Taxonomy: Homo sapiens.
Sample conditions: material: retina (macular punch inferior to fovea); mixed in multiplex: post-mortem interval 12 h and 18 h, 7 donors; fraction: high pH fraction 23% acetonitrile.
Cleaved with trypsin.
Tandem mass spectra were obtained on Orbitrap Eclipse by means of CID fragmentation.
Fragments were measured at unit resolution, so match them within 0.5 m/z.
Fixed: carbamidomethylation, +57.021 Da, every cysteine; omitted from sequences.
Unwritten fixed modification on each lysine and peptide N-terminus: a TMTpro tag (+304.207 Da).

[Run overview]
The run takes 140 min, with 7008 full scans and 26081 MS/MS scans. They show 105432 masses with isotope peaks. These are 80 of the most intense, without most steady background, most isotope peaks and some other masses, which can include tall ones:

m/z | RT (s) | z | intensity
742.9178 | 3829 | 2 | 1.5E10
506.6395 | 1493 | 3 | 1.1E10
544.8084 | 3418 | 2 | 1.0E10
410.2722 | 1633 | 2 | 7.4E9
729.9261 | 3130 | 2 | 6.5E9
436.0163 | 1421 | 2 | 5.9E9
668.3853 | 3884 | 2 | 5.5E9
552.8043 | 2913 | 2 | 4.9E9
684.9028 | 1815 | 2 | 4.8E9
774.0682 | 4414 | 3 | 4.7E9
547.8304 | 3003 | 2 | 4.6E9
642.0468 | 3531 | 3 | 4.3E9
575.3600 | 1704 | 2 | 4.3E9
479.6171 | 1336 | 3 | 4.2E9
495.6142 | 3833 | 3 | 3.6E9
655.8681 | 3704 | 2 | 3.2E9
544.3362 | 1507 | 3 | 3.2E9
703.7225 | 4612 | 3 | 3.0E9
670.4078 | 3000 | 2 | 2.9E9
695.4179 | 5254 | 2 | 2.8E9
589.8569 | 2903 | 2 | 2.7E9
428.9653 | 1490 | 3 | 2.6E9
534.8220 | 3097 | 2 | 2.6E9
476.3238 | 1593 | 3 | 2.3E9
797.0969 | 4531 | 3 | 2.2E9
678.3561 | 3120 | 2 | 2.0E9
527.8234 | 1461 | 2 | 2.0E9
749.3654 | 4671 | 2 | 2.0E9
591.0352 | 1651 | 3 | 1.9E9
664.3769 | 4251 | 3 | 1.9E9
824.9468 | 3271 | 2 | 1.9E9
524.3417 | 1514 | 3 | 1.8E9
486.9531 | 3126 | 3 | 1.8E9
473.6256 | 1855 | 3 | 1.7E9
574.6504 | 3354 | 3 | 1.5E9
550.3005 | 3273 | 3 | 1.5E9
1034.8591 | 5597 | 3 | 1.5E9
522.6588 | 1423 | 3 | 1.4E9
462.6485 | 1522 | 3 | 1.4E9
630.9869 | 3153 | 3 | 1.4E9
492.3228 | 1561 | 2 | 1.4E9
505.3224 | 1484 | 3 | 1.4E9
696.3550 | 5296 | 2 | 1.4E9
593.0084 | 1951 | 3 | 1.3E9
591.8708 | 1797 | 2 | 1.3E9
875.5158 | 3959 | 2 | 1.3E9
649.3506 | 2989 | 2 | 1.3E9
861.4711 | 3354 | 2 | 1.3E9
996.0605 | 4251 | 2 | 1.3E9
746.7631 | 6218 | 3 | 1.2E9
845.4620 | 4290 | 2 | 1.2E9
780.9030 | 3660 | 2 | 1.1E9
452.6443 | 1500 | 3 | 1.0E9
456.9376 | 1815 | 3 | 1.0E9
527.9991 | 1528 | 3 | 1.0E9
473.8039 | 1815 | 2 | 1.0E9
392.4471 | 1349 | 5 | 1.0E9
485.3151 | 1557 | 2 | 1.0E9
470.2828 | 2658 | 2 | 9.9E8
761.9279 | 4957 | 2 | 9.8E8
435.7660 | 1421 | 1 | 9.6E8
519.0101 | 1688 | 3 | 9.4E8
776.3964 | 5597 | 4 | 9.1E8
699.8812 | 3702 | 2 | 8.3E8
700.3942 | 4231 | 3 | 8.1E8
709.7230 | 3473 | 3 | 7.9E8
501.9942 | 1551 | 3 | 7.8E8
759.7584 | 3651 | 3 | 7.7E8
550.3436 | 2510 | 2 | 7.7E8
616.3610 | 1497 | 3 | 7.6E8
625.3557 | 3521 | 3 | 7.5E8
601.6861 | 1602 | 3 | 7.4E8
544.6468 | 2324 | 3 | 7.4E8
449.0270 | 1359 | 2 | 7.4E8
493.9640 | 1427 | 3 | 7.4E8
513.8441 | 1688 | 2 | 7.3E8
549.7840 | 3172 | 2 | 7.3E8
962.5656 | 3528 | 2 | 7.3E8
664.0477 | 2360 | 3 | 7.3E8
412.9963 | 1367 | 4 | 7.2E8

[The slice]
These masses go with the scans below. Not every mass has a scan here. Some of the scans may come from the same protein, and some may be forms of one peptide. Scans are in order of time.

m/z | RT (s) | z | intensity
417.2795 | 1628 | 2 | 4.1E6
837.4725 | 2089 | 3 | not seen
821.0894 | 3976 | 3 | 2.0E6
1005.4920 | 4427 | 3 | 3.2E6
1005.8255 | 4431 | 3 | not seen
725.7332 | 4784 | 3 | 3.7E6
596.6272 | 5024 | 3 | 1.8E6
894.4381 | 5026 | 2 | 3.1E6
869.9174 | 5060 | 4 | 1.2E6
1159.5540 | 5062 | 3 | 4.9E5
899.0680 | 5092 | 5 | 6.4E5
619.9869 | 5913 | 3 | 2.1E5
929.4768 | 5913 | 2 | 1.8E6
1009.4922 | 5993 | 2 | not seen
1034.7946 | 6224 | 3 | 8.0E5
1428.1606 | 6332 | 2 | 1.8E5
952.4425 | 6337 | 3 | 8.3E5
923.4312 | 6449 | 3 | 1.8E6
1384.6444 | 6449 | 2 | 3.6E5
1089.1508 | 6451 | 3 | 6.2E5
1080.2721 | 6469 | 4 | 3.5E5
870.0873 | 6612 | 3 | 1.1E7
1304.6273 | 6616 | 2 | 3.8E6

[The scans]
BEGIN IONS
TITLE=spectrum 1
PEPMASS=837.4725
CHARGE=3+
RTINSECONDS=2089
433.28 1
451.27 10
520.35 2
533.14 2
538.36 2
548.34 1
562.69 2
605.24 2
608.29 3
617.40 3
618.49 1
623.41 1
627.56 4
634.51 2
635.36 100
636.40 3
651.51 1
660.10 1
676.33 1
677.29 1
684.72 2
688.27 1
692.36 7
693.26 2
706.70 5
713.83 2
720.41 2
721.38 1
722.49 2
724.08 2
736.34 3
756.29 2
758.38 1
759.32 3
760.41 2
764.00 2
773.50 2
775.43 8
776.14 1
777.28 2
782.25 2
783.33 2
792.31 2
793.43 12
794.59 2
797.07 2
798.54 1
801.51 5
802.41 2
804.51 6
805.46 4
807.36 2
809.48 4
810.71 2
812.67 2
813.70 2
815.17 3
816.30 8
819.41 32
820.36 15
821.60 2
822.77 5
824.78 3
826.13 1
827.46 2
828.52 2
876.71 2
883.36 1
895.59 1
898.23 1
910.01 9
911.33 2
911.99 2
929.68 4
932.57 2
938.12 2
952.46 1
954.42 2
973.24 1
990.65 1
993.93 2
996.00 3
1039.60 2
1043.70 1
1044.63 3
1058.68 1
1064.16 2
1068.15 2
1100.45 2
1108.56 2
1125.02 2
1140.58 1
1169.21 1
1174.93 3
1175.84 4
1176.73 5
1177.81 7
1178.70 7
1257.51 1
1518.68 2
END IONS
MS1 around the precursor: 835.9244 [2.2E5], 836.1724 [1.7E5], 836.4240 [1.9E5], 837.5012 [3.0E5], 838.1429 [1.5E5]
Ions assigned:
| m/z | ion |
|---|---|
| 451.27 | y1 +K |
| 692.36 | y4 +PSG |
| 627.56 | y6++ +EK |
| 876.71 | y12++ |
| 996.00 | y15++ +PAA |
| 1039.60 | y16++ +S |
| 520.35 | b2 +QS |
| 617.40 | b3 +P |
| 759.32 | b5 +AA |
| 910.01 | b13++ |
| 618.49 | b3 isotope |
| 693.26 | y4 isotope |
| 760.41 | b5 isotope |
Best candidate: QSPAAAPGGTDEKPSGK
Confidence in the match: 90%

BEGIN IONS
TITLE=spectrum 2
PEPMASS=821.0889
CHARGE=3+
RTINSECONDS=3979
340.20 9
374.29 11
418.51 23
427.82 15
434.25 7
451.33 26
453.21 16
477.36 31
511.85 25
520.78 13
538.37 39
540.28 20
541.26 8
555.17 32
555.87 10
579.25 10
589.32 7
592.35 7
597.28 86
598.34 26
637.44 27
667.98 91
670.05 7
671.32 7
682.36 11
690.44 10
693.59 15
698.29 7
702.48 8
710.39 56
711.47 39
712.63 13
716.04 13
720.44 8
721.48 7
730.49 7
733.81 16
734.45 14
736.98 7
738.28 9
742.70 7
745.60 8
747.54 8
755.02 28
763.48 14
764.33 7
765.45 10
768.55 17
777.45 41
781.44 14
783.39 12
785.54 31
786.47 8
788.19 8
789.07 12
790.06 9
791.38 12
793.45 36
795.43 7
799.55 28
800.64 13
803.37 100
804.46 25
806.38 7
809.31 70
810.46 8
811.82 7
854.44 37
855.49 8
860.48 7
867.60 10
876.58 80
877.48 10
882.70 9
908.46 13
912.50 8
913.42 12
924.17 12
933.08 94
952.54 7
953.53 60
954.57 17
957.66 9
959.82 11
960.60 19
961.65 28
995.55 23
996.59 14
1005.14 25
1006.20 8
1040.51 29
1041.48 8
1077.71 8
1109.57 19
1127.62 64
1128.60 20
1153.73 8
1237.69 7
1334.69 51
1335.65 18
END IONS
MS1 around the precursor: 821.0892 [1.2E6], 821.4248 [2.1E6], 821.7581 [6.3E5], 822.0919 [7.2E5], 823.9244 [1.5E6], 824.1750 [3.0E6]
Ions assigned:
| m/z | ion |
|---|---|
| 453.21 | y3 +YDR |
| 540.28 | y4 +S |
| 597.28 | y5 +G |
| 710.39 | y6 +L |
| 809.31 | y7 +V |
| 908.46 | y8 +V |
| 995.55 | y9 +S |
| 1237.69 | y12 +GGQ |
| 1334.69 | y13 +P |
| 667.98 | y13++ |
| 755.02 | y15++ +SS |
| 434.25 | b1 +E |
| 682.36 | b3 +FT |
| 783.39 | b4 +T |
| 854.44 | b5 +A |
| 953.53 | b6 +V |
| 1040.51 | b7 +S |
| 1127.62 | b8 +S |
| 670.05 | b11++ +PGG |
| 733.81 | b12++ +Q |
| 777.45 | b13++ +S |
| 876.58 | b15++ +VV |
| 933.08 | b16++ +L |
| 961.65 | b17++ +G |
| 1005.14 | b18++ +S |
| 579.25 | y5-H2O |
| 791.38 | y7-H2O |
| 795.43 | y16-H2O++ |
| 765.45 | b4-H2O |
| 1109.57 | b8-H2O |
| 768.55 | b13-H2O++ |
| 867.60 | b15-H2O++ |
| 924.17 | b16-H2O++ |
| 952.54 | b17-H2O++ |
| 1077.71 | b19-H2O++ |
| 541.26 | y4 isotope |
| 598.34 | y5 isotope |
| 810.46 | y7 isotope |
| 855.49 | b5 isotope |
| 954.57 | b6 isotope |
| 996.59 | y9 isotope |
| 1041.48 | b7 isotope |
| 1128.60 | b8 isotope |
| 1335.65 | y13 isotope |
Best candidate: EFTTAVSSPGGQSVVLGSYDR
Confidence in the match: 99%

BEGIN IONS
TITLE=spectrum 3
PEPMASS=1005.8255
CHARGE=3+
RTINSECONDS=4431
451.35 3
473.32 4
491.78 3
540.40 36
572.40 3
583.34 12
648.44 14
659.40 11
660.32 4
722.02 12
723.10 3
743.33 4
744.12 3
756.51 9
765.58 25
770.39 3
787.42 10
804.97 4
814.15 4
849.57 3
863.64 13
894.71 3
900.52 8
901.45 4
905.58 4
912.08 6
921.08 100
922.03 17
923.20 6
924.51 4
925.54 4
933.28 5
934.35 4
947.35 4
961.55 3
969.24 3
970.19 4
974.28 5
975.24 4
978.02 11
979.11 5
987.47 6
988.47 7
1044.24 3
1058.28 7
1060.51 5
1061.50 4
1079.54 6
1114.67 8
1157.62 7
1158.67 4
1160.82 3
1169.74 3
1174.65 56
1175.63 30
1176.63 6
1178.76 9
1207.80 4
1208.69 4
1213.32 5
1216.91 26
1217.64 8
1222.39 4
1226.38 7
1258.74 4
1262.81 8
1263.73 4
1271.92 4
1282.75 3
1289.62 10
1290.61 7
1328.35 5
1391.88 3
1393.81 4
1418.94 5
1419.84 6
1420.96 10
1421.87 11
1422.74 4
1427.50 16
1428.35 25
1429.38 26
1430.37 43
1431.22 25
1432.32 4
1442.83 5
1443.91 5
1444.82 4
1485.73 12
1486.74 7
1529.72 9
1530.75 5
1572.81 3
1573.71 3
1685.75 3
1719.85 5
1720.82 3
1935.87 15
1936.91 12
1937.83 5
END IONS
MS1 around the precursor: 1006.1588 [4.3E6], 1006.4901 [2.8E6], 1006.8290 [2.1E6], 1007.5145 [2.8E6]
Ions assigned:
| m/z | ion |
|---|---|
| 473.32 | y4 |
| 572.40 | y5 +V |
| 659.40 | y6 +S |
| 787.42 | y7 +Q |
| 900.52 | y8 +L |
| 1060.51 | y9 +C |
| 1174.65 | y10 +N |
| 1289.62 | y11 +D |
| 1485.73 | y13 +PV |
| 743.33 | y13++ |
| 1572.81 | y14 +S |
| 1719.85 | y15 +F |
| 1935.87 | y17 +SE |
| 1216.91 | y21++ |
| 583.34 | b2 +YD |
| 1079.54 | b6 |
| 540.40 | b6++ |
| 648.44 | b8++ +SE |
| 1442.83 | b9 +F |
| 722.02 | b9++ |
| 1529.72 | b10 +S |
| 765.58 | b10++ |
| 863.64 | b12++ +PV |
| 921.08 | b13++ +D |
| 978.02 | b14++ +N |
| 1114.67 | b16++ +CL |
| 1178.76 | b17++ +Q |
| 1328.35 | b20++ +SVL |
| 1420.96 | b22++ +GQ |
| 770.39 | y7-NH3 |
| 1157.62 | y10-NH3 |
| 756.51 | b10-H2O++ |
| 660.32 | y6 isotope |
| 901.45 | y8 isotope |
| 1158.67 | y10-NH3 isotope |
| 1175.63 | y10 isotope |
| 1290.61 | y11 isotope |
| 1443.91 | b9 isotope |
| 1486.74 | y13 isotope |
| 1530.75 | b10 isotope |
| 1573.71 | y14 isotope |
| 1720.82 | y15 isotope |
Best candidate: YDRPQDSEFSPVDNCLQSVLGQR at M+1
Confidence in the match: 98%

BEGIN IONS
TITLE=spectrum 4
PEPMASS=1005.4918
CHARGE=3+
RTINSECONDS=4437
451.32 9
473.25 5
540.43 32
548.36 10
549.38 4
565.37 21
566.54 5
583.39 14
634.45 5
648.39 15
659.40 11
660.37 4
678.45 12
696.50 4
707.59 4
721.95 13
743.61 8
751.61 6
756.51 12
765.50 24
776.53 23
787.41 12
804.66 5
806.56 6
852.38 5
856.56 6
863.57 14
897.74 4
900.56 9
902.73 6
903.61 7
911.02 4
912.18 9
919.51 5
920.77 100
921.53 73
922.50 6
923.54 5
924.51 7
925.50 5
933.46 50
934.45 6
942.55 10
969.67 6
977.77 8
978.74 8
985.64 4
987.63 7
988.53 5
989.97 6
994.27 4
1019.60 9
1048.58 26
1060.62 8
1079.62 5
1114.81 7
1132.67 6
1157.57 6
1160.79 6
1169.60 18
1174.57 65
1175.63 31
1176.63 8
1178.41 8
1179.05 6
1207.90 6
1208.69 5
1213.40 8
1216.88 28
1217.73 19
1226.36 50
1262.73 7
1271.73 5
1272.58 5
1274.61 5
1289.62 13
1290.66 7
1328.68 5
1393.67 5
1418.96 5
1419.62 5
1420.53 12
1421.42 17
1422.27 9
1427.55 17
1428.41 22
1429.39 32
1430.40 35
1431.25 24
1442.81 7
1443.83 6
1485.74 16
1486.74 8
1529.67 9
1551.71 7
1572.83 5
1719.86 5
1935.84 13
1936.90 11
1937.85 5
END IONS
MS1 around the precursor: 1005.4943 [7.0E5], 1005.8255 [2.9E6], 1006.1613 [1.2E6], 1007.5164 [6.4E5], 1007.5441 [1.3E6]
Ions assigned:
| m/z | ion |
|---|---|
| 473.25 | y4 |
| 659.40 | y6 +SV |
| 787.41 | y7 +Q |
| 900.56 | y8 +L |
| 1060.62 | y9 +C |
| 1174.57 | y10 +N |
| 1289.62 | y11 +D |
| 1485.74 | y13 +PV |
| 743.61 | y13++ |
| 1572.83 | y14 +S |
| 1719.86 | y15 +F |
| 1935.84 | y17 +SE |
| 1216.88 | y21++ |
| 583.39 | b2 +YD |
| 1079.62 | b6 |
| 540.43 | b6++ |
| 648.39 | b8++ +SE |
| 1442.81 | b9 +F |
| 721.95 | b9++ |
| 1529.67 | b10 +S |
| 765.50 | b10++ |
| 863.57 | b12++ +PV |
| 920.77 | b13++ +D |
| 977.77 | b14++ +N |
| 1178.41 | b17++ +CLQ |
| 1420.53 | b22++ |
| 1157.57 | y10-NH3 |
| 565.37 | b2-H2O |
| 912.18 | b13-H2O++ |
| 1169.60 | b17-H2O++ |
| 566.54 | b2-H2O isotope |
| 660.37 | y6 isotope |
| 1175.63 | y10 isotope |
| 1290.66 | y11 isotope |
| 1443.83 | b9 isotope |
| 1486.74 | y13 isotope |
| 1936.90 | y17 isotope |
Best candidate: YDRPQDSEFSPVDNCLQSVLGQR
Confidence in the match: 99%

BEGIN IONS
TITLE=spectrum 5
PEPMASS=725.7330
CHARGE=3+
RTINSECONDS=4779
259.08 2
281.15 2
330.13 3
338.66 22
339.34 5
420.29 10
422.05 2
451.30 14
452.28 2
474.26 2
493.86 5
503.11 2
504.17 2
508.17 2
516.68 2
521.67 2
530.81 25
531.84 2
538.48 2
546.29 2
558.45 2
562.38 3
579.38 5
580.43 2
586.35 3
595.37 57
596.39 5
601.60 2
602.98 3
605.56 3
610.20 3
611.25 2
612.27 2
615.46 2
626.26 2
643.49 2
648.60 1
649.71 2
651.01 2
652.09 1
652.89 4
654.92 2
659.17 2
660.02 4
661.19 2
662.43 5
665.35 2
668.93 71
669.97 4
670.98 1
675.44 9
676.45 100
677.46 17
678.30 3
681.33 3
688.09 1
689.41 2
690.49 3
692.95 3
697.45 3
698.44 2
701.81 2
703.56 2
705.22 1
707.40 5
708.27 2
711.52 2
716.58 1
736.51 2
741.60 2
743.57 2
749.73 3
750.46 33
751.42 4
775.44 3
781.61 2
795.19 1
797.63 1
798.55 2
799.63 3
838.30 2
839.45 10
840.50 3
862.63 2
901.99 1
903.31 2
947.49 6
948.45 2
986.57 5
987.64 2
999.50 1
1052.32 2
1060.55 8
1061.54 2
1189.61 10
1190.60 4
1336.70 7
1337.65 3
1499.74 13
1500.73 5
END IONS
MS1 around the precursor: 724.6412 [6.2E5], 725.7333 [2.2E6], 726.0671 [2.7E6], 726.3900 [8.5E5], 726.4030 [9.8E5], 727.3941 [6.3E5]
Ions assigned: none made
Best candidate: unknown

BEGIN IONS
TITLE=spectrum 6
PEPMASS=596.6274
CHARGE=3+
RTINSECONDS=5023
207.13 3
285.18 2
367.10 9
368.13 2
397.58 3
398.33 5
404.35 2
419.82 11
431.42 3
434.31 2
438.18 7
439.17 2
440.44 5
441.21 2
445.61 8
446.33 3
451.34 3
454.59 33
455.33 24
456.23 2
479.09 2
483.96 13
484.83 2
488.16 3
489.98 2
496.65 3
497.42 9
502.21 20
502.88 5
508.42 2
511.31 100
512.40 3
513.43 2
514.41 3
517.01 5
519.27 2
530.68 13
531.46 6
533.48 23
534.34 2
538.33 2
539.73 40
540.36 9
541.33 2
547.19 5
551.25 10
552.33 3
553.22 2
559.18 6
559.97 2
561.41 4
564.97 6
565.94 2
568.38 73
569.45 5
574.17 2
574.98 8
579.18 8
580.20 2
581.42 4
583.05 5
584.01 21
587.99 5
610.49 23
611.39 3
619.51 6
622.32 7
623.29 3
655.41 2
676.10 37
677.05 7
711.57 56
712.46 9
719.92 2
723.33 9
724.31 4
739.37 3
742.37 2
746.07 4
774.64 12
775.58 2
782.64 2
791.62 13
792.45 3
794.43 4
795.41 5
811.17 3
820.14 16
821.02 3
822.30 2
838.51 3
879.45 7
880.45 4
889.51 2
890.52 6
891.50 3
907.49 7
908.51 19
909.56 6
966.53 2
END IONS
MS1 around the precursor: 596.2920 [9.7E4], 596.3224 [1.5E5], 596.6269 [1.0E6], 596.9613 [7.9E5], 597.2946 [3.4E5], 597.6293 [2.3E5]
Ions assigned:
| m/z | ion |
|---|---|
| 207.13 | y2 +GM |
| 367.10 | y3 +C |
| 438.18 | y4 +A |
| 551.25 | y5 +L |
| 622.32 | y6 +A |
| 723.33 | y7 +T |
| 822.30 | y8 +V |
| 879.45 | y9 +G |
| 739.37 | b4 |
| 838.51 | b5 +V |
| 419.82 | b5++ |
| 455.33 | b6++ +A |
| 966.53 | b7 +G |
| 483.96 | b7++ |
| 533.48 | b8++ +V |
| 584.01 | b9++ +T |
| 676.10 | b11++ +AL |
| 711.57 | b12++ +A |
| 791.62 | b13++ +C |
| 820.14 | b14++ +G |
| 574.98 | b9-H2O++ |
| 451.34 | a2 |
| 610.49 | b3 or b10-H2O++ |
| 368.13 | y3 isotope |
| 439.17 | y4 isotope |
| 552.33 | y5 isotope |
| 623.29 | y6 isotope |
| 724.31 | y7 isotope |
| 880.45 | y9 isotope |
Best candidate: SSMEVAGVTALACGM
Confidence in the match: 90%

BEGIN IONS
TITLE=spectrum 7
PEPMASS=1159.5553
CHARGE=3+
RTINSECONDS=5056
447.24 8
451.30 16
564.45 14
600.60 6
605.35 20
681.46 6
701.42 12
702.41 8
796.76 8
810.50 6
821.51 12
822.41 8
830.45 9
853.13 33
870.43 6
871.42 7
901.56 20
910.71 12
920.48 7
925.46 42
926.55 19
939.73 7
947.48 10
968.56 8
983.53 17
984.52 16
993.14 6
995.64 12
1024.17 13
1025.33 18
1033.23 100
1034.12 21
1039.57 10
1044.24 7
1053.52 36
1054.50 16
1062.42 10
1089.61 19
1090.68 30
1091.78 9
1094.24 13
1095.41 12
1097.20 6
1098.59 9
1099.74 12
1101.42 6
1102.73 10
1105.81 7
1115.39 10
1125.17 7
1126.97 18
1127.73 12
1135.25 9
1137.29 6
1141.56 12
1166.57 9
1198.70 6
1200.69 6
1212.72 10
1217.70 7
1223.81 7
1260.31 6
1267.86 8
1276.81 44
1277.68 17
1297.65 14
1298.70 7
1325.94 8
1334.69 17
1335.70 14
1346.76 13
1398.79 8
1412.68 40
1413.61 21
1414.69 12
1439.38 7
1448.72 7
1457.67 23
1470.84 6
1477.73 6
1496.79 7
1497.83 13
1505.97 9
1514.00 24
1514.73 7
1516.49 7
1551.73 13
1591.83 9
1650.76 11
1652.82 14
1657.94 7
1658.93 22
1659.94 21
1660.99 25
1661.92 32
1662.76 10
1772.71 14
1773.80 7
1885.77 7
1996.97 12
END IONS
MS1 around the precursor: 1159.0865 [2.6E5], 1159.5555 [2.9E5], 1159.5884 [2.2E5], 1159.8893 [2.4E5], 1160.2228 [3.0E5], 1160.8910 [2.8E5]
Ions assigned:
| m/z | ion |
|---|---|
| 451.30 | y1 +K |
| 564.45 | y2 +L |
| 701.42 | y3 +H |
| 830.45 | y4 +E |
| 901.56 | y5 +A |
| 1089.61 | y7 +GM |
| 1217.70 | y8 +Q |
| 1346.76 | y9 +E |
| 1477.73 | y10 +M |
| 1591.83 | y11 +N |
| 853.13 | y12++ +L |
| 910.71 | y13++ +D |
| 1033.23 | y16++ +GGM |
| 1090.68 | y17++ +D |
| 1212.72 | y19++ +LM |
| 1276.81 | y21++ +GA |
| 1398.79 | y23++ +ED |
| 447.24 | b2 +AA |
| 681.46 | b4 +FS |
| 810.50 | b5 +E |
| 925.46 | b6 +D |
| 1053.52 | b8 +GA |
| 1166.57 | b9 +L |
| 1297.65 | b10 +M |
| 1412.68 | b11 +D |
| 1657.94 | b14 +GGM |
| 1772.71 | b15 +D |
| 1885.77 | b16 +L |
| 1514.00 | b26++ |
| 1200.69 | y8-NH3 |
| 995.64 | y15-H2O++ |
| 1024.17 | y16-H2O++ |
| 926.55 | b6 isotope |
| 1054.50 | b8 isotope |
| 1298.70 | b10 isotope |
| 1413.61 | b11 isotope |
| 1773.80 | b15 isotope |
Best candidate: AAFSEDGALMDGGMDLNMEQGMAEHLK
Confidence in the match: 99%

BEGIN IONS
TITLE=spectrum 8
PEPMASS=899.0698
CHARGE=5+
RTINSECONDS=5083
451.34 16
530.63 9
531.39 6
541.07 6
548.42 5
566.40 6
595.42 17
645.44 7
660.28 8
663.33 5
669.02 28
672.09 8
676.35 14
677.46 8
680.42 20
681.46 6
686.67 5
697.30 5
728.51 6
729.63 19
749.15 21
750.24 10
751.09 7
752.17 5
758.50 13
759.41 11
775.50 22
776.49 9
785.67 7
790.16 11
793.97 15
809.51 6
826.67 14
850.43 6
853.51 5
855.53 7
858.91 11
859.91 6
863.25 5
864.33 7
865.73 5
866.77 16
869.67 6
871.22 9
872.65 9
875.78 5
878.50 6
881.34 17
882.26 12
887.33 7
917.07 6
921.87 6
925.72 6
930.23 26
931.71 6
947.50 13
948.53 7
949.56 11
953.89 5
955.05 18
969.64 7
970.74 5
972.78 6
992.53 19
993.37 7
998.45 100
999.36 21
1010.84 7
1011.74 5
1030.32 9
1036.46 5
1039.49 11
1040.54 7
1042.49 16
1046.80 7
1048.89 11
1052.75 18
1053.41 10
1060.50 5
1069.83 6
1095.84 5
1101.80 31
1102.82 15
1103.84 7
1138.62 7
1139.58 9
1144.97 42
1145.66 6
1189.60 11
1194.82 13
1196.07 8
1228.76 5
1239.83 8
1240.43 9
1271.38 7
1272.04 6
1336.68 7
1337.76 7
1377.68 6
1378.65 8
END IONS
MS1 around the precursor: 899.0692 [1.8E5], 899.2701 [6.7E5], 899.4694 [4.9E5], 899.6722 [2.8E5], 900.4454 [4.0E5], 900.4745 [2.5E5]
Ions assigned:
| m/z | ion |
|---|---|
| 451.34 | y1 +K |
| 566.40 | y2 +D |
| 680.42 | y3 +N |
| 809.51 | y4 +E |
| 729.63 | y7++ +DKT |
| 793.97 | y8++ +E |
| 998.45 | y17+++ |
| 1052.75 | y18+++ +Y |
| 1101.80 | y19+++ +F |
| 1144.97 | y20+++ +E |
| 676.35 | b3 +ELE |
| 775.50 | b4 +V |
| 947.50 | b6 +N(deam)G |
| 1189.60 | b8 +IE |
| 1336.68 | b9 +F |
| 663.33 | y3-NH3 |
| 681.46 | y3 isotope |
| 776.49 | b4 isotope |
| 948.53 | b6 isotope |
| 1337.76 | b9 isotope |
Best candidate: ELEVN(deam)GIEFYPQKEFDEDLEDKTENDK
Confidence in the match: 90%

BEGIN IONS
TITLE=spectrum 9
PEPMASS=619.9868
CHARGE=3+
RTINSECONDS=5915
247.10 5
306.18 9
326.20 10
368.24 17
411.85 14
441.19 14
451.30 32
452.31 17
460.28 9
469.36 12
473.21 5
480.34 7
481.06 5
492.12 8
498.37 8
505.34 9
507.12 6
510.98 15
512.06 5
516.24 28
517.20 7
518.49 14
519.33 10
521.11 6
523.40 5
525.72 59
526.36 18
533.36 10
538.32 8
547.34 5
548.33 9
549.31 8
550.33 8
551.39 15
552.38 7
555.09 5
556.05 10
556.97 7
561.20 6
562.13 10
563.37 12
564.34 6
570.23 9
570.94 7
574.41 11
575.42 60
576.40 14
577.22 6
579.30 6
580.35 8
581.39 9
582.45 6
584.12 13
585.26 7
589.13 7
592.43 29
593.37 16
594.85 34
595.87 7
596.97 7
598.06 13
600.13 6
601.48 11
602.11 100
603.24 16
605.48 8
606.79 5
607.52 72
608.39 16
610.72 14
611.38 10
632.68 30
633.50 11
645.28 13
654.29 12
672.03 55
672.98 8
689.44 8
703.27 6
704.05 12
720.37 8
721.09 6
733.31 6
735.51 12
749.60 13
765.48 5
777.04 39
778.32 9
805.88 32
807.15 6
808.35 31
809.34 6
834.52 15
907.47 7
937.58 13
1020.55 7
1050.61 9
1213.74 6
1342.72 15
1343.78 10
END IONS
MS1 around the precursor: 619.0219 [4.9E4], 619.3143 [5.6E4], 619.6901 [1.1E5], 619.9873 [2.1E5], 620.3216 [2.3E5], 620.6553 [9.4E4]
Ions assigned:
| m/z | ion |
|---|---|
| 306.18 | y3 +DDG |
| 516.24 | y5 +PI |
| 645.28 | y6 +E |
| 808.35 | y7 +Y |
| 551.39 | b2 +FV |
| 735.51 | b4 +AI |
| 937.58 | b6 +SD |
| 1050.61 | b7 +L |
| 525.72 | b7++ |
| 1213.74 | b8 +Y |
| 607.52 | b8++ |
| 1342.72 | b9 +E |
| 672.03 | b9++ |
| 720.37 | b10++ +P |
| 777.04 | b11++ +I |
| 834.52 | b12++ +D |
| 533.36 | b2-H2O |
| 523.40 | a2 |
| 517.20 | y5 isotope |
| 552.38 | b2 isotope |
| 809.34 | y7 isotope |
| 1343.78 | b9 isotope |
Best candidate: FVAISDLYEPIDDG
Confidence in the match: 90%

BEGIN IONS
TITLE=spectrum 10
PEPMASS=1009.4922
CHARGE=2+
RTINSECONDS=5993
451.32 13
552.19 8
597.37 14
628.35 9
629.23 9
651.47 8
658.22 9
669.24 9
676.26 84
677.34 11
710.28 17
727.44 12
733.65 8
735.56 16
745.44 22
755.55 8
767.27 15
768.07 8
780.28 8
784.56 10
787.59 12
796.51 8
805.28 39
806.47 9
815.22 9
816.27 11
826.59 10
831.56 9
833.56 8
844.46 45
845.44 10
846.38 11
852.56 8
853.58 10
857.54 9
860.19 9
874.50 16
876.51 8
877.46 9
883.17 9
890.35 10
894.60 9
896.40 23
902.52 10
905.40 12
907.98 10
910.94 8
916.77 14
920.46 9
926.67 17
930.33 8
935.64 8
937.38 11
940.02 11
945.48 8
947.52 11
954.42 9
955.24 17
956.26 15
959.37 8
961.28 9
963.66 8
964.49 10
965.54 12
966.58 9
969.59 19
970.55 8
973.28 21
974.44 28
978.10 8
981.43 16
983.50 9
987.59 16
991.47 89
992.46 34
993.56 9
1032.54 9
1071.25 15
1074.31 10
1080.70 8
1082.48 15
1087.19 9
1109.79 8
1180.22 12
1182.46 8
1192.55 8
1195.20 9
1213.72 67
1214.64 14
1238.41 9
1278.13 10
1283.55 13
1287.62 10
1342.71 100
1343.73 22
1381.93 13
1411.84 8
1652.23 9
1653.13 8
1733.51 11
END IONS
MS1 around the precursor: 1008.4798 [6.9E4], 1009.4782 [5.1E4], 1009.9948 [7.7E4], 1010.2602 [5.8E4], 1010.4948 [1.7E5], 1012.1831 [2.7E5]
Against scan 9, this peptide measures about 160.03 Da heavier. The peaks in common include that scan's b4, b8 and b9. Shifted by that mass: that scan's y5 to 676.26 (y6 here), y6 to 805.28 (y7 here).
Ions assigned:
| m/z | ion |
|---|---|
| 676.26 | y6 |
| 805.28 | y7 +E |
| 1283.55 | y11 |
| 735.56 | b4 |
| 1213.72 | b8 |
| 1342.71 | b9 +E |
| 658.22 | y6-H2O |
| 1032.54 | b7-H2O |
| 677.34 | y6 isotope |
| 806.47 | y7 isotope |
| 1214.64 | b8 isotope |
| 1343.73 | b9 isotope |
Best candidate: FVAISDLYEPIDDGC
Confidence in the match: 50%
Close rivals: anything else, 50%

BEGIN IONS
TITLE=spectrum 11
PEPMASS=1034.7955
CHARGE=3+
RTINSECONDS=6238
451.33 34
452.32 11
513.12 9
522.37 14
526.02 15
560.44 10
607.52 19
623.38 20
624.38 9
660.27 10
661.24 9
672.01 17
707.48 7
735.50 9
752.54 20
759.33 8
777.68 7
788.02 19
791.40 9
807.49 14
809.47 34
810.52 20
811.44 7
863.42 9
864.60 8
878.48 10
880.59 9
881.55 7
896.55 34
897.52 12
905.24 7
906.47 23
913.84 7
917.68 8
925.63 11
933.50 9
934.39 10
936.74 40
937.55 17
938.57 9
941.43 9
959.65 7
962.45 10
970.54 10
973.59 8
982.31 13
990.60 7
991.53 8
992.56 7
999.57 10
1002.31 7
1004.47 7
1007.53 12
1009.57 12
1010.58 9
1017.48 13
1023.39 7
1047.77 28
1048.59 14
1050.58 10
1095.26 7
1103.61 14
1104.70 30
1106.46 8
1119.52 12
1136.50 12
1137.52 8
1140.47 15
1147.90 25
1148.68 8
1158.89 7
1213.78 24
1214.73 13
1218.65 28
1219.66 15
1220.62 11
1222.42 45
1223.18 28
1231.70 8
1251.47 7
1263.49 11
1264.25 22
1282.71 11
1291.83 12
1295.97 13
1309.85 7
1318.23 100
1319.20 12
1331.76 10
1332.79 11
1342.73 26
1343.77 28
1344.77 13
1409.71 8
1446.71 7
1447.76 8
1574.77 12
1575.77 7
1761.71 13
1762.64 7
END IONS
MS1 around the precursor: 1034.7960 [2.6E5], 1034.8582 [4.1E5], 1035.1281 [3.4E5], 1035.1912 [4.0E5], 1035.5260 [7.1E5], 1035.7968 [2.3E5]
Against scan 9, the neutral mass is about 1244.43 Da heavier. Recurring here: scan 9's b4, b7, b8 and b9.
Ions assigned:
| m/z | ion |
|---|---|
| 513.12 | y4 |
| 660.27 | y5 +F |
| 759.33 | y6 +V |
| 1103.61 | y9 +ESQ |
| 1263.49 | y10 +C |
| 735.50 | b4 |
| 1050.58 | b7 +SDL |
| 1213.78 | b8 +Y |
| 1342.73 | b9 +E |
| 1222.42 | b19++ |
| 1295.97 | b20++ +F |
| 991.53 | b15-H2O++ |
| 707.48 | a4 |
| 1214.73 | b8 isotope |
Best candidate: FVAISDLYEPIDDGCESQVFCSCS
Confidence in the match: 90%

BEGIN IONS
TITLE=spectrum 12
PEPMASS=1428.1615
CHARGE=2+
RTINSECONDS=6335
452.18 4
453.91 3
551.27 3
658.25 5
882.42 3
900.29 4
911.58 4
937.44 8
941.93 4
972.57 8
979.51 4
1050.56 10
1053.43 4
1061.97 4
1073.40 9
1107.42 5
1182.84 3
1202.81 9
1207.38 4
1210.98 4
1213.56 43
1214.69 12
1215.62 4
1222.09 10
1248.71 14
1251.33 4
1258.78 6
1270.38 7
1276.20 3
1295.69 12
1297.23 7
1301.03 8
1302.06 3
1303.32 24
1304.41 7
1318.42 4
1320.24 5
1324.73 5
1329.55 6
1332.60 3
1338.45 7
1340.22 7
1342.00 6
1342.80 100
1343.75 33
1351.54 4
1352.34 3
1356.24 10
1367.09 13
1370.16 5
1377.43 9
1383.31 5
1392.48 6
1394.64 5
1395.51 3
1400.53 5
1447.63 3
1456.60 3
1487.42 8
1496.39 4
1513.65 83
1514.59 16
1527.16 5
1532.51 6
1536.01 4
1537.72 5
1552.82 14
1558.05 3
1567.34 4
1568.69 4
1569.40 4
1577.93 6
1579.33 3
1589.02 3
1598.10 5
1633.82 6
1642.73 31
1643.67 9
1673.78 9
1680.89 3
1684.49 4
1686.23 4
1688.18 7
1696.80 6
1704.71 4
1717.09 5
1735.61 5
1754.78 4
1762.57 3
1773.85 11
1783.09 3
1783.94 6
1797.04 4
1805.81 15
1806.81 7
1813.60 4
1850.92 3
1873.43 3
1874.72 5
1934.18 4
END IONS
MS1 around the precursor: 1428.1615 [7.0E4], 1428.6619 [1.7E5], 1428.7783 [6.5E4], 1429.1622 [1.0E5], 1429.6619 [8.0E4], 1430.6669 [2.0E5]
Compared with scan 11, this peptide measures about 247.06 Da lighter. Shared peaks include scan 11's b7, b8 and b9.
Ions assigned:
| m/z | ion |
|---|---|
| 1073.40 | y9 |
| 1303.32 | y11 +DD |
| 1513.65 | y13 +PI |
| 1642.73 | y14 +E |
| 1805.81 | y15 +Y |
| 452.18 | b1 +F |
| 551.27 | b2 +V |
| 937.44 | b6 |
| 1050.56 | b7 +L |
| 1213.56 | b8 +Y |
| 1342.80 | b9 +E |
| 1552.82 | b11 +PI |
| 1783.09 | b13 +DD |
| 1324.73 | b9-H2O |
| 1214.69 | b8 isotope |
| 1304.41 | y11 isotope |
| 1343.75 | b9 isotope |
| 1514.59 | y13 isotope |
| 1643.67 | y14 isotope |
| 1806.81 | y15 isotope |
Best candidate: FVAISDLYEPIDDGCESQVFCS
Confidence in the match: 90%

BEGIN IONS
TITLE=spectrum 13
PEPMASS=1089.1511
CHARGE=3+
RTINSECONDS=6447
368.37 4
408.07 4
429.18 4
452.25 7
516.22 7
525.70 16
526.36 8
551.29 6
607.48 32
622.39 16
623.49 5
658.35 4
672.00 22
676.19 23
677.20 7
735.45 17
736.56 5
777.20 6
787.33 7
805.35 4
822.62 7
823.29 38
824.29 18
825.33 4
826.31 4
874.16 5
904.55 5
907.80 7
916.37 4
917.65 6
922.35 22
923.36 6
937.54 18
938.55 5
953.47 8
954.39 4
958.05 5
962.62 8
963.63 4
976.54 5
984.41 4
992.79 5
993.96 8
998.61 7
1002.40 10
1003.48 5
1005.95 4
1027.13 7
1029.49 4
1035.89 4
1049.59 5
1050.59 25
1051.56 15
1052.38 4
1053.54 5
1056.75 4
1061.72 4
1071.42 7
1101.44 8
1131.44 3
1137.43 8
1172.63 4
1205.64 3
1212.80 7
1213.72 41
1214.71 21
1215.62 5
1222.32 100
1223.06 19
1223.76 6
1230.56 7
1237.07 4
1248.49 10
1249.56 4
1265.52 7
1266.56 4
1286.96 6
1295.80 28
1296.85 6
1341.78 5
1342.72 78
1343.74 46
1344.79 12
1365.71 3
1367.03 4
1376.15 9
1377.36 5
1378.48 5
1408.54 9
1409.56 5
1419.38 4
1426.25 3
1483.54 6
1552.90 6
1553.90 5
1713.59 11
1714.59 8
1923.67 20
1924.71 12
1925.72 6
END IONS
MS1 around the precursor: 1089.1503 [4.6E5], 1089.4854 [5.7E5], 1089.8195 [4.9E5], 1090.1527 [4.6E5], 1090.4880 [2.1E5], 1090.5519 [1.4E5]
Against scan 11, this peptide measures about 163.07 Da heavier. Recurring here: that scan's b4, b7, b8, b9, b19++ and b20++. Moved by the same mass: scan 11's y4 to 676.19 (y5 here), y5 to 823.29 (y6 here), y6 to 922.35 (y7 here).
Ions assigned:
| m/z | ion |
|---|---|
| 429.18 | y3 +CSY |
| 516.22 | y4 +S |
| 676.19 | y5 +C |
| 823.29 | y6 +F |
| 922.35 | y7 +V |
| 1137.43 | y9 +SQ |
| 1483.54 | y12 +GCE |
| 1713.59 | y14 +DD |
| 1923.67 | y16 +PI |
| 452.25 | b1 +F |
| 551.29 | b2 +V |
| 622.39 | b3 +A |
| 735.45 | b4 +I |
| 822.62 | b5 +S |
| 937.54 | b6 +D |
| 1050.59 | b7 +L |
| 1213.72 | b8 +Y |
| 607.48 | b8++ |
| 1342.72 | b9 +E |
| 672.00 | b9++ |
| 1552.90 | b11 +PI |
| 1172.63 | b18++ |
| 1222.32 | b19++ +V |
| 1295.80 | b20++ +F |
| 1248.49 | y10-H2O |
| 1408.54 | y11-H2O |
| 623.49 | b3 isotope |
| 677.20 | y5 isotope |
| 736.56 | b4 isotope |
| 824.29 | y6 isotope |
| 923.36 | y7 isotope |
| 938.55 | b6 isotope |
| 1051.56 | b7 isotope |
| 1214.71 | b8 isotope |
| 1249.56 | y10-H2O isotope |
| 1343.74 | b9 isotope |
| 1553.90 | b11 isotope |
| 1714.59 | y14 isotope |
| 1924.71 | y16 isotope |
Best candidate: FVAISDLYEPIDDGCESQVFCSCSY
Confidence in the match: 98%

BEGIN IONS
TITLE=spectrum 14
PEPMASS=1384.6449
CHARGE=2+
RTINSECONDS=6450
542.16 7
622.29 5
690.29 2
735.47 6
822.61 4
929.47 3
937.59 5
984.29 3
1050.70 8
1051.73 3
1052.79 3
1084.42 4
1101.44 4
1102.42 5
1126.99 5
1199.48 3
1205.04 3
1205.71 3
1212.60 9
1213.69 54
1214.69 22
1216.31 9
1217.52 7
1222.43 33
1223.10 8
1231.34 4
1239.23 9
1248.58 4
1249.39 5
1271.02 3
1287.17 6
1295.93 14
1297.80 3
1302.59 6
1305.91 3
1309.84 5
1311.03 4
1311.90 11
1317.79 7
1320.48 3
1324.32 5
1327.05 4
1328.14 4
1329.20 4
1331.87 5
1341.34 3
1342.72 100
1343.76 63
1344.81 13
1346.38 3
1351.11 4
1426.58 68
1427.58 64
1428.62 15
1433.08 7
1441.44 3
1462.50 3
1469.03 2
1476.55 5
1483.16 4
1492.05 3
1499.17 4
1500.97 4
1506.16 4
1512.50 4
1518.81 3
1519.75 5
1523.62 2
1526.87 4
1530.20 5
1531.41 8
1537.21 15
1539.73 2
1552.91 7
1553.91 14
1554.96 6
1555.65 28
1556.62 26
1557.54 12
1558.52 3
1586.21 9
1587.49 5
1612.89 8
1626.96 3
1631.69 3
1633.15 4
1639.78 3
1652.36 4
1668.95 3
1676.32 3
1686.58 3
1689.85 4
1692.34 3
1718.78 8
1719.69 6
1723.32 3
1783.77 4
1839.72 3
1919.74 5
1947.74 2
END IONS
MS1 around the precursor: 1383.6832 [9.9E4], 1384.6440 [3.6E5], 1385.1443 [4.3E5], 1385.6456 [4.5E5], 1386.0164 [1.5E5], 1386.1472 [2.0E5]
Relative to scan 12, this peptide measures about 87.03 Da lighter. Shared peaks include that scan's b6, b7, b8, b9 and b11. Moved by the same mass: scan 12's y11 to 1216.31 (y10 here), y13 to 1426.58 (y12 here), y14 to 1555.65 (y13 here), y15 to 1718.78 (y14 here).
Ions assigned:
| m/z | ion |
|---|---|
| 929.47 | y7 |
| 1101.44 | y9 +DG |
| 1216.31 | y10 +D |
| 1426.58 | y12 +PI |
| 1555.65 | y13 +E |
| 1718.78 | y14 +Y |
| 735.47 | b4 |
| 822.61 | b5 +S |
| 937.59 | b6 +D |
| 1050.70 | b7 +L |
| 1213.69 | b8 +Y |
| 1342.72 | b9 +E |
| 1552.91 | b11 +PI |
| 1084.42 | y9-NH3 |
| 1199.48 | y10-NH3 |
| 1051.73 | b7 isotope |
| 1214.69 | b8 isotope |
| 1343.76 | b9 isotope |
| 1427.58 | y12 isotope |
| 1556.62 | y13 isotope |
| 1719.69 | y14 isotope |
Best candidate: FVAISDLYEPIDDGCESQVFC
Confidence in the match: 99%

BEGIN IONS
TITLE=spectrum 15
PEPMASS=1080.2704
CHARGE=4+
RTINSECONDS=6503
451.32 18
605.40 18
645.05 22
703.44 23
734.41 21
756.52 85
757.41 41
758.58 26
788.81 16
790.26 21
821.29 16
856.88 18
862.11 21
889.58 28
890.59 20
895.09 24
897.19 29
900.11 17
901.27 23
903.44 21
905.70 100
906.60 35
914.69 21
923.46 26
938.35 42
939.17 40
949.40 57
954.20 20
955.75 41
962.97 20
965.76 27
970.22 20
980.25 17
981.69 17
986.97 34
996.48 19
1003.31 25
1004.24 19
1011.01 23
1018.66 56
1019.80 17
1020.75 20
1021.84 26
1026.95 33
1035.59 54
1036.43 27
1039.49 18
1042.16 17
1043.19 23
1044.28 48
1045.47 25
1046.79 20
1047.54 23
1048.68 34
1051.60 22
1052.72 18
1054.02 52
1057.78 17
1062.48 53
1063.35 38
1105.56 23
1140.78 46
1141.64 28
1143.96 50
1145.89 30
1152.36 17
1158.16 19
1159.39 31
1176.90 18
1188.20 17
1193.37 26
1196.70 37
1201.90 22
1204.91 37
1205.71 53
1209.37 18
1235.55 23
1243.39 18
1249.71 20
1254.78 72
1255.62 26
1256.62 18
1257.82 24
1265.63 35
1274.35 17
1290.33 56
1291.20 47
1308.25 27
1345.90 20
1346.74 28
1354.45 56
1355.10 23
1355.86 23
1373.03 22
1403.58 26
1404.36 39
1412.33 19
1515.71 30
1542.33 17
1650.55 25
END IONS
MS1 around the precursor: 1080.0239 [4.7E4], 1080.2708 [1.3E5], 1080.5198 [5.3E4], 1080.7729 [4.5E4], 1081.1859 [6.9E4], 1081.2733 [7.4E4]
Ions assigned:
| m/z | ion |
|---|---|
| 903.44 | y7 |
| 645.05 | y10++ +QEQ |
| 1515.71 | y12 +NL |
| 895.09 | y14++ +CL |
| 1140.78 | y18++ |
| 1204.91 | y19++ +E |
| 1254.78 | y20++ +V |
| 1290.33 | y21++ +A |
| 1354.45 | y22++ +Q |
| 1403.58 | y23++ +V |
| 1542.33 | y25++ +NY |
| 1650.55 | y27++ +SE |
| 1143.96 | y28+++ +E |
| 703.44 | b4 |
| 889.58 | b6 +SV |
| 1018.66 | b7 +E |
| 1105.56 | b8 +S |
| 890.59 | b6 isotope |
| 1019.80 | b7 isotope |
Best candidate: LGEVSVESENYVQAVEEFQSCLNLQEQYLEAHDR at M+1
Confidence in the match: 45%
Close rivals: LGEVSVESEN(deam)YVQAVEEFQSCLNLQEQYLEAHDR, 30%; LGEVSVESENYVQ(deam)AVEEFQSCLNLQEQYLEAHDR, 15%; anything else, 10%

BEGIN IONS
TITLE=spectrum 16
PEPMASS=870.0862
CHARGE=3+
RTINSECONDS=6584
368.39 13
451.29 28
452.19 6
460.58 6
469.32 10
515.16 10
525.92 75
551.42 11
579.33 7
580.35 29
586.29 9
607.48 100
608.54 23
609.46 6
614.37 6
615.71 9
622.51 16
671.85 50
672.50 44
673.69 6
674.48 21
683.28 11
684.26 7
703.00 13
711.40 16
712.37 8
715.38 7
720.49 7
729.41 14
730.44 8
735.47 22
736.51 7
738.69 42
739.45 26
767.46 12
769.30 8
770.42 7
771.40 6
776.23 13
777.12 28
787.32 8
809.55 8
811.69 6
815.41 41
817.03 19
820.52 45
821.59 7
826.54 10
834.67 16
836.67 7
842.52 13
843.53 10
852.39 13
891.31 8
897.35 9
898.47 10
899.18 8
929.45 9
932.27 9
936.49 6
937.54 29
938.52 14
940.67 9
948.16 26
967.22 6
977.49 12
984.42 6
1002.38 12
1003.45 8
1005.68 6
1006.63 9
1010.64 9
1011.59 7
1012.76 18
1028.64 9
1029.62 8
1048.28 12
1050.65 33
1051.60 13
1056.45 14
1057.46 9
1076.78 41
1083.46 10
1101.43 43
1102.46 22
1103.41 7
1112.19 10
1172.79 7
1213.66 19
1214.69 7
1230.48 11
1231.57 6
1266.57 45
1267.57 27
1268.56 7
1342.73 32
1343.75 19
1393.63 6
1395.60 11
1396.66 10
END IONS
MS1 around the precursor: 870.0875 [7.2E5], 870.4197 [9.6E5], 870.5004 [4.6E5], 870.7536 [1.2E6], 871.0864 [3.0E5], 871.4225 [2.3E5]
Against scan 14, the neutral mass is about 160.04 Da lighter. Shared peaks include scan 14's b4, b6, b7, b8 and b9. Moved by the same mass: scan 14's y7 to 769.30 (y6 here), y10 to 1056.45 (y9 here), y12 to 1266.57 (y11 here), y13 to 1395.60 (y12 here).
Ions assigned:
| m/z | ion |
|---|---|
| 769.30 | y6 |
| 1056.45 | y9 +DDG |
| 1266.57 | y11 +PI |
| 1395.60 | y12 +E |
| 551.42 | b2 +FV |
| 622.51 | b3 +A |
| 735.47 | b4 +I |
| 937.54 | b6 +SD |
| 1050.65 | b7 +L |
| 525.92 | b7++ |
| 1213.66 | b8 +Y |
| 607.48 | b8++ |
| 1342.73 | b9 +E |
| 671.85 | b9++ |
| 720.49 | b10++ +P |
| 777.12 | b11++ +I |
| 834.67 | b12++ +D |
| 1172.79 | b18++ |
| 711.40 | b10-H2O++ |
| 736.51 | b4 isotope |
| 938.52 | b6 isotope |
| 1051.60 | b7 isotope |
| 1057.46 | y9 isotope |
| 1214.69 | b8 isotope |
| 1267.57 | y11 isotope |
| 1343.75 | b9 isotope |
| 1396.66 | y12 isotope |
Best candidate: FVAISDLYEPIDDGCESQVF
Confidence in the match: 90%

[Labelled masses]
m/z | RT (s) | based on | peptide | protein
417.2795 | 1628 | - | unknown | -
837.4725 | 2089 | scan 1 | QSPAAAPGGTDEKPSGK | PSMD2
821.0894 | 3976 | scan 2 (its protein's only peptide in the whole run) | EFTTAVSSPGGQSVVLGSYDR | IFT172 (rests on one peptide)
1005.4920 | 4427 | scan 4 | YDRPQDSEFSPVDNCLQSVLGQR | STRIP2
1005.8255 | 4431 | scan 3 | YDRPQDSEFSPVDNCLQSVLGQR at M+1 | STRIP2
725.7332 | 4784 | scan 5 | unknown | -
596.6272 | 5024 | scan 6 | SSMEVAGVTALACGM | PSMD2
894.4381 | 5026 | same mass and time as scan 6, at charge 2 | SSMEVAGVTALACGM | PSMD2
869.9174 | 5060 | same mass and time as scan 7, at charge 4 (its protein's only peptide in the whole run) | AAFSEDGALMDGGMDLNMEQGMAEHLK | TMEM208 (rests on one peptide)
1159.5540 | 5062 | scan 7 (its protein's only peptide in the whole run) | AAFSEDGALMDGGMDLNMEQGMAEHLK | TMEM208 (rests on one peptide)
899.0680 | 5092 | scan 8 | ELEVN(deam)GIEFYPQKEFDEDLEDKTENDK | SEPTIN3
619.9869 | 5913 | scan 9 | FVAISDLYEPIDDG | GDI1
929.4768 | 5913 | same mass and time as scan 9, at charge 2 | FVAISDLYEPIDDG | GDI1
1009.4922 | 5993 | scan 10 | FVAISDLYEPIDDGC (uncertain) | GDI1, if the peptide is right
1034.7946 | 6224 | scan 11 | FVAISDLYEPIDDGCESQVFCSCS | GDI1
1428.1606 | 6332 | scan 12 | FVAISDLYEPIDDGCESQVFCS | GDI1
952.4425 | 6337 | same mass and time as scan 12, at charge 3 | FVAISDLYEPIDDGCESQVFCS | GDI1
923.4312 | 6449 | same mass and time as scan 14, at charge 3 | FVAISDLYEPIDDGCESQVFC | GDI1
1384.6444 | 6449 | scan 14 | FVAISDLYEPIDDGCESQVFC | GDI1
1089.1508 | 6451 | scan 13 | FVAISDLYEPIDDGCESQVFCSCSY | GDI1
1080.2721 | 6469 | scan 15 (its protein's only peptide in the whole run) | LGEVSVESENYVQAVEEFQSCLNLQEQYLEAHDR at M+1 (modification uncertain) | NASP (rests on one peptide)
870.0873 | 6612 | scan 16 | FVAISDLYEPIDDGCESQVF | GDI1
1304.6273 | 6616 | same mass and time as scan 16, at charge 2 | FVAISDLYEPIDDGCESQVF | GDI1

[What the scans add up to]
- Scans 1 and 6: 2 peptides of 26S proteasome non-ATPase regulatory subunit 2 (PSMD2, Q13200). These scans cover residues 15-31 and 510-524 of its 908 residues.
- Scans 9, 11, 12, 13, 14 and 16: 6 peptides of Rab GDP dissociation inhibitor alpha (GDI1, P31150). These scans cover residues 380-404 of its 447 residues. Scan 10 may belong here too.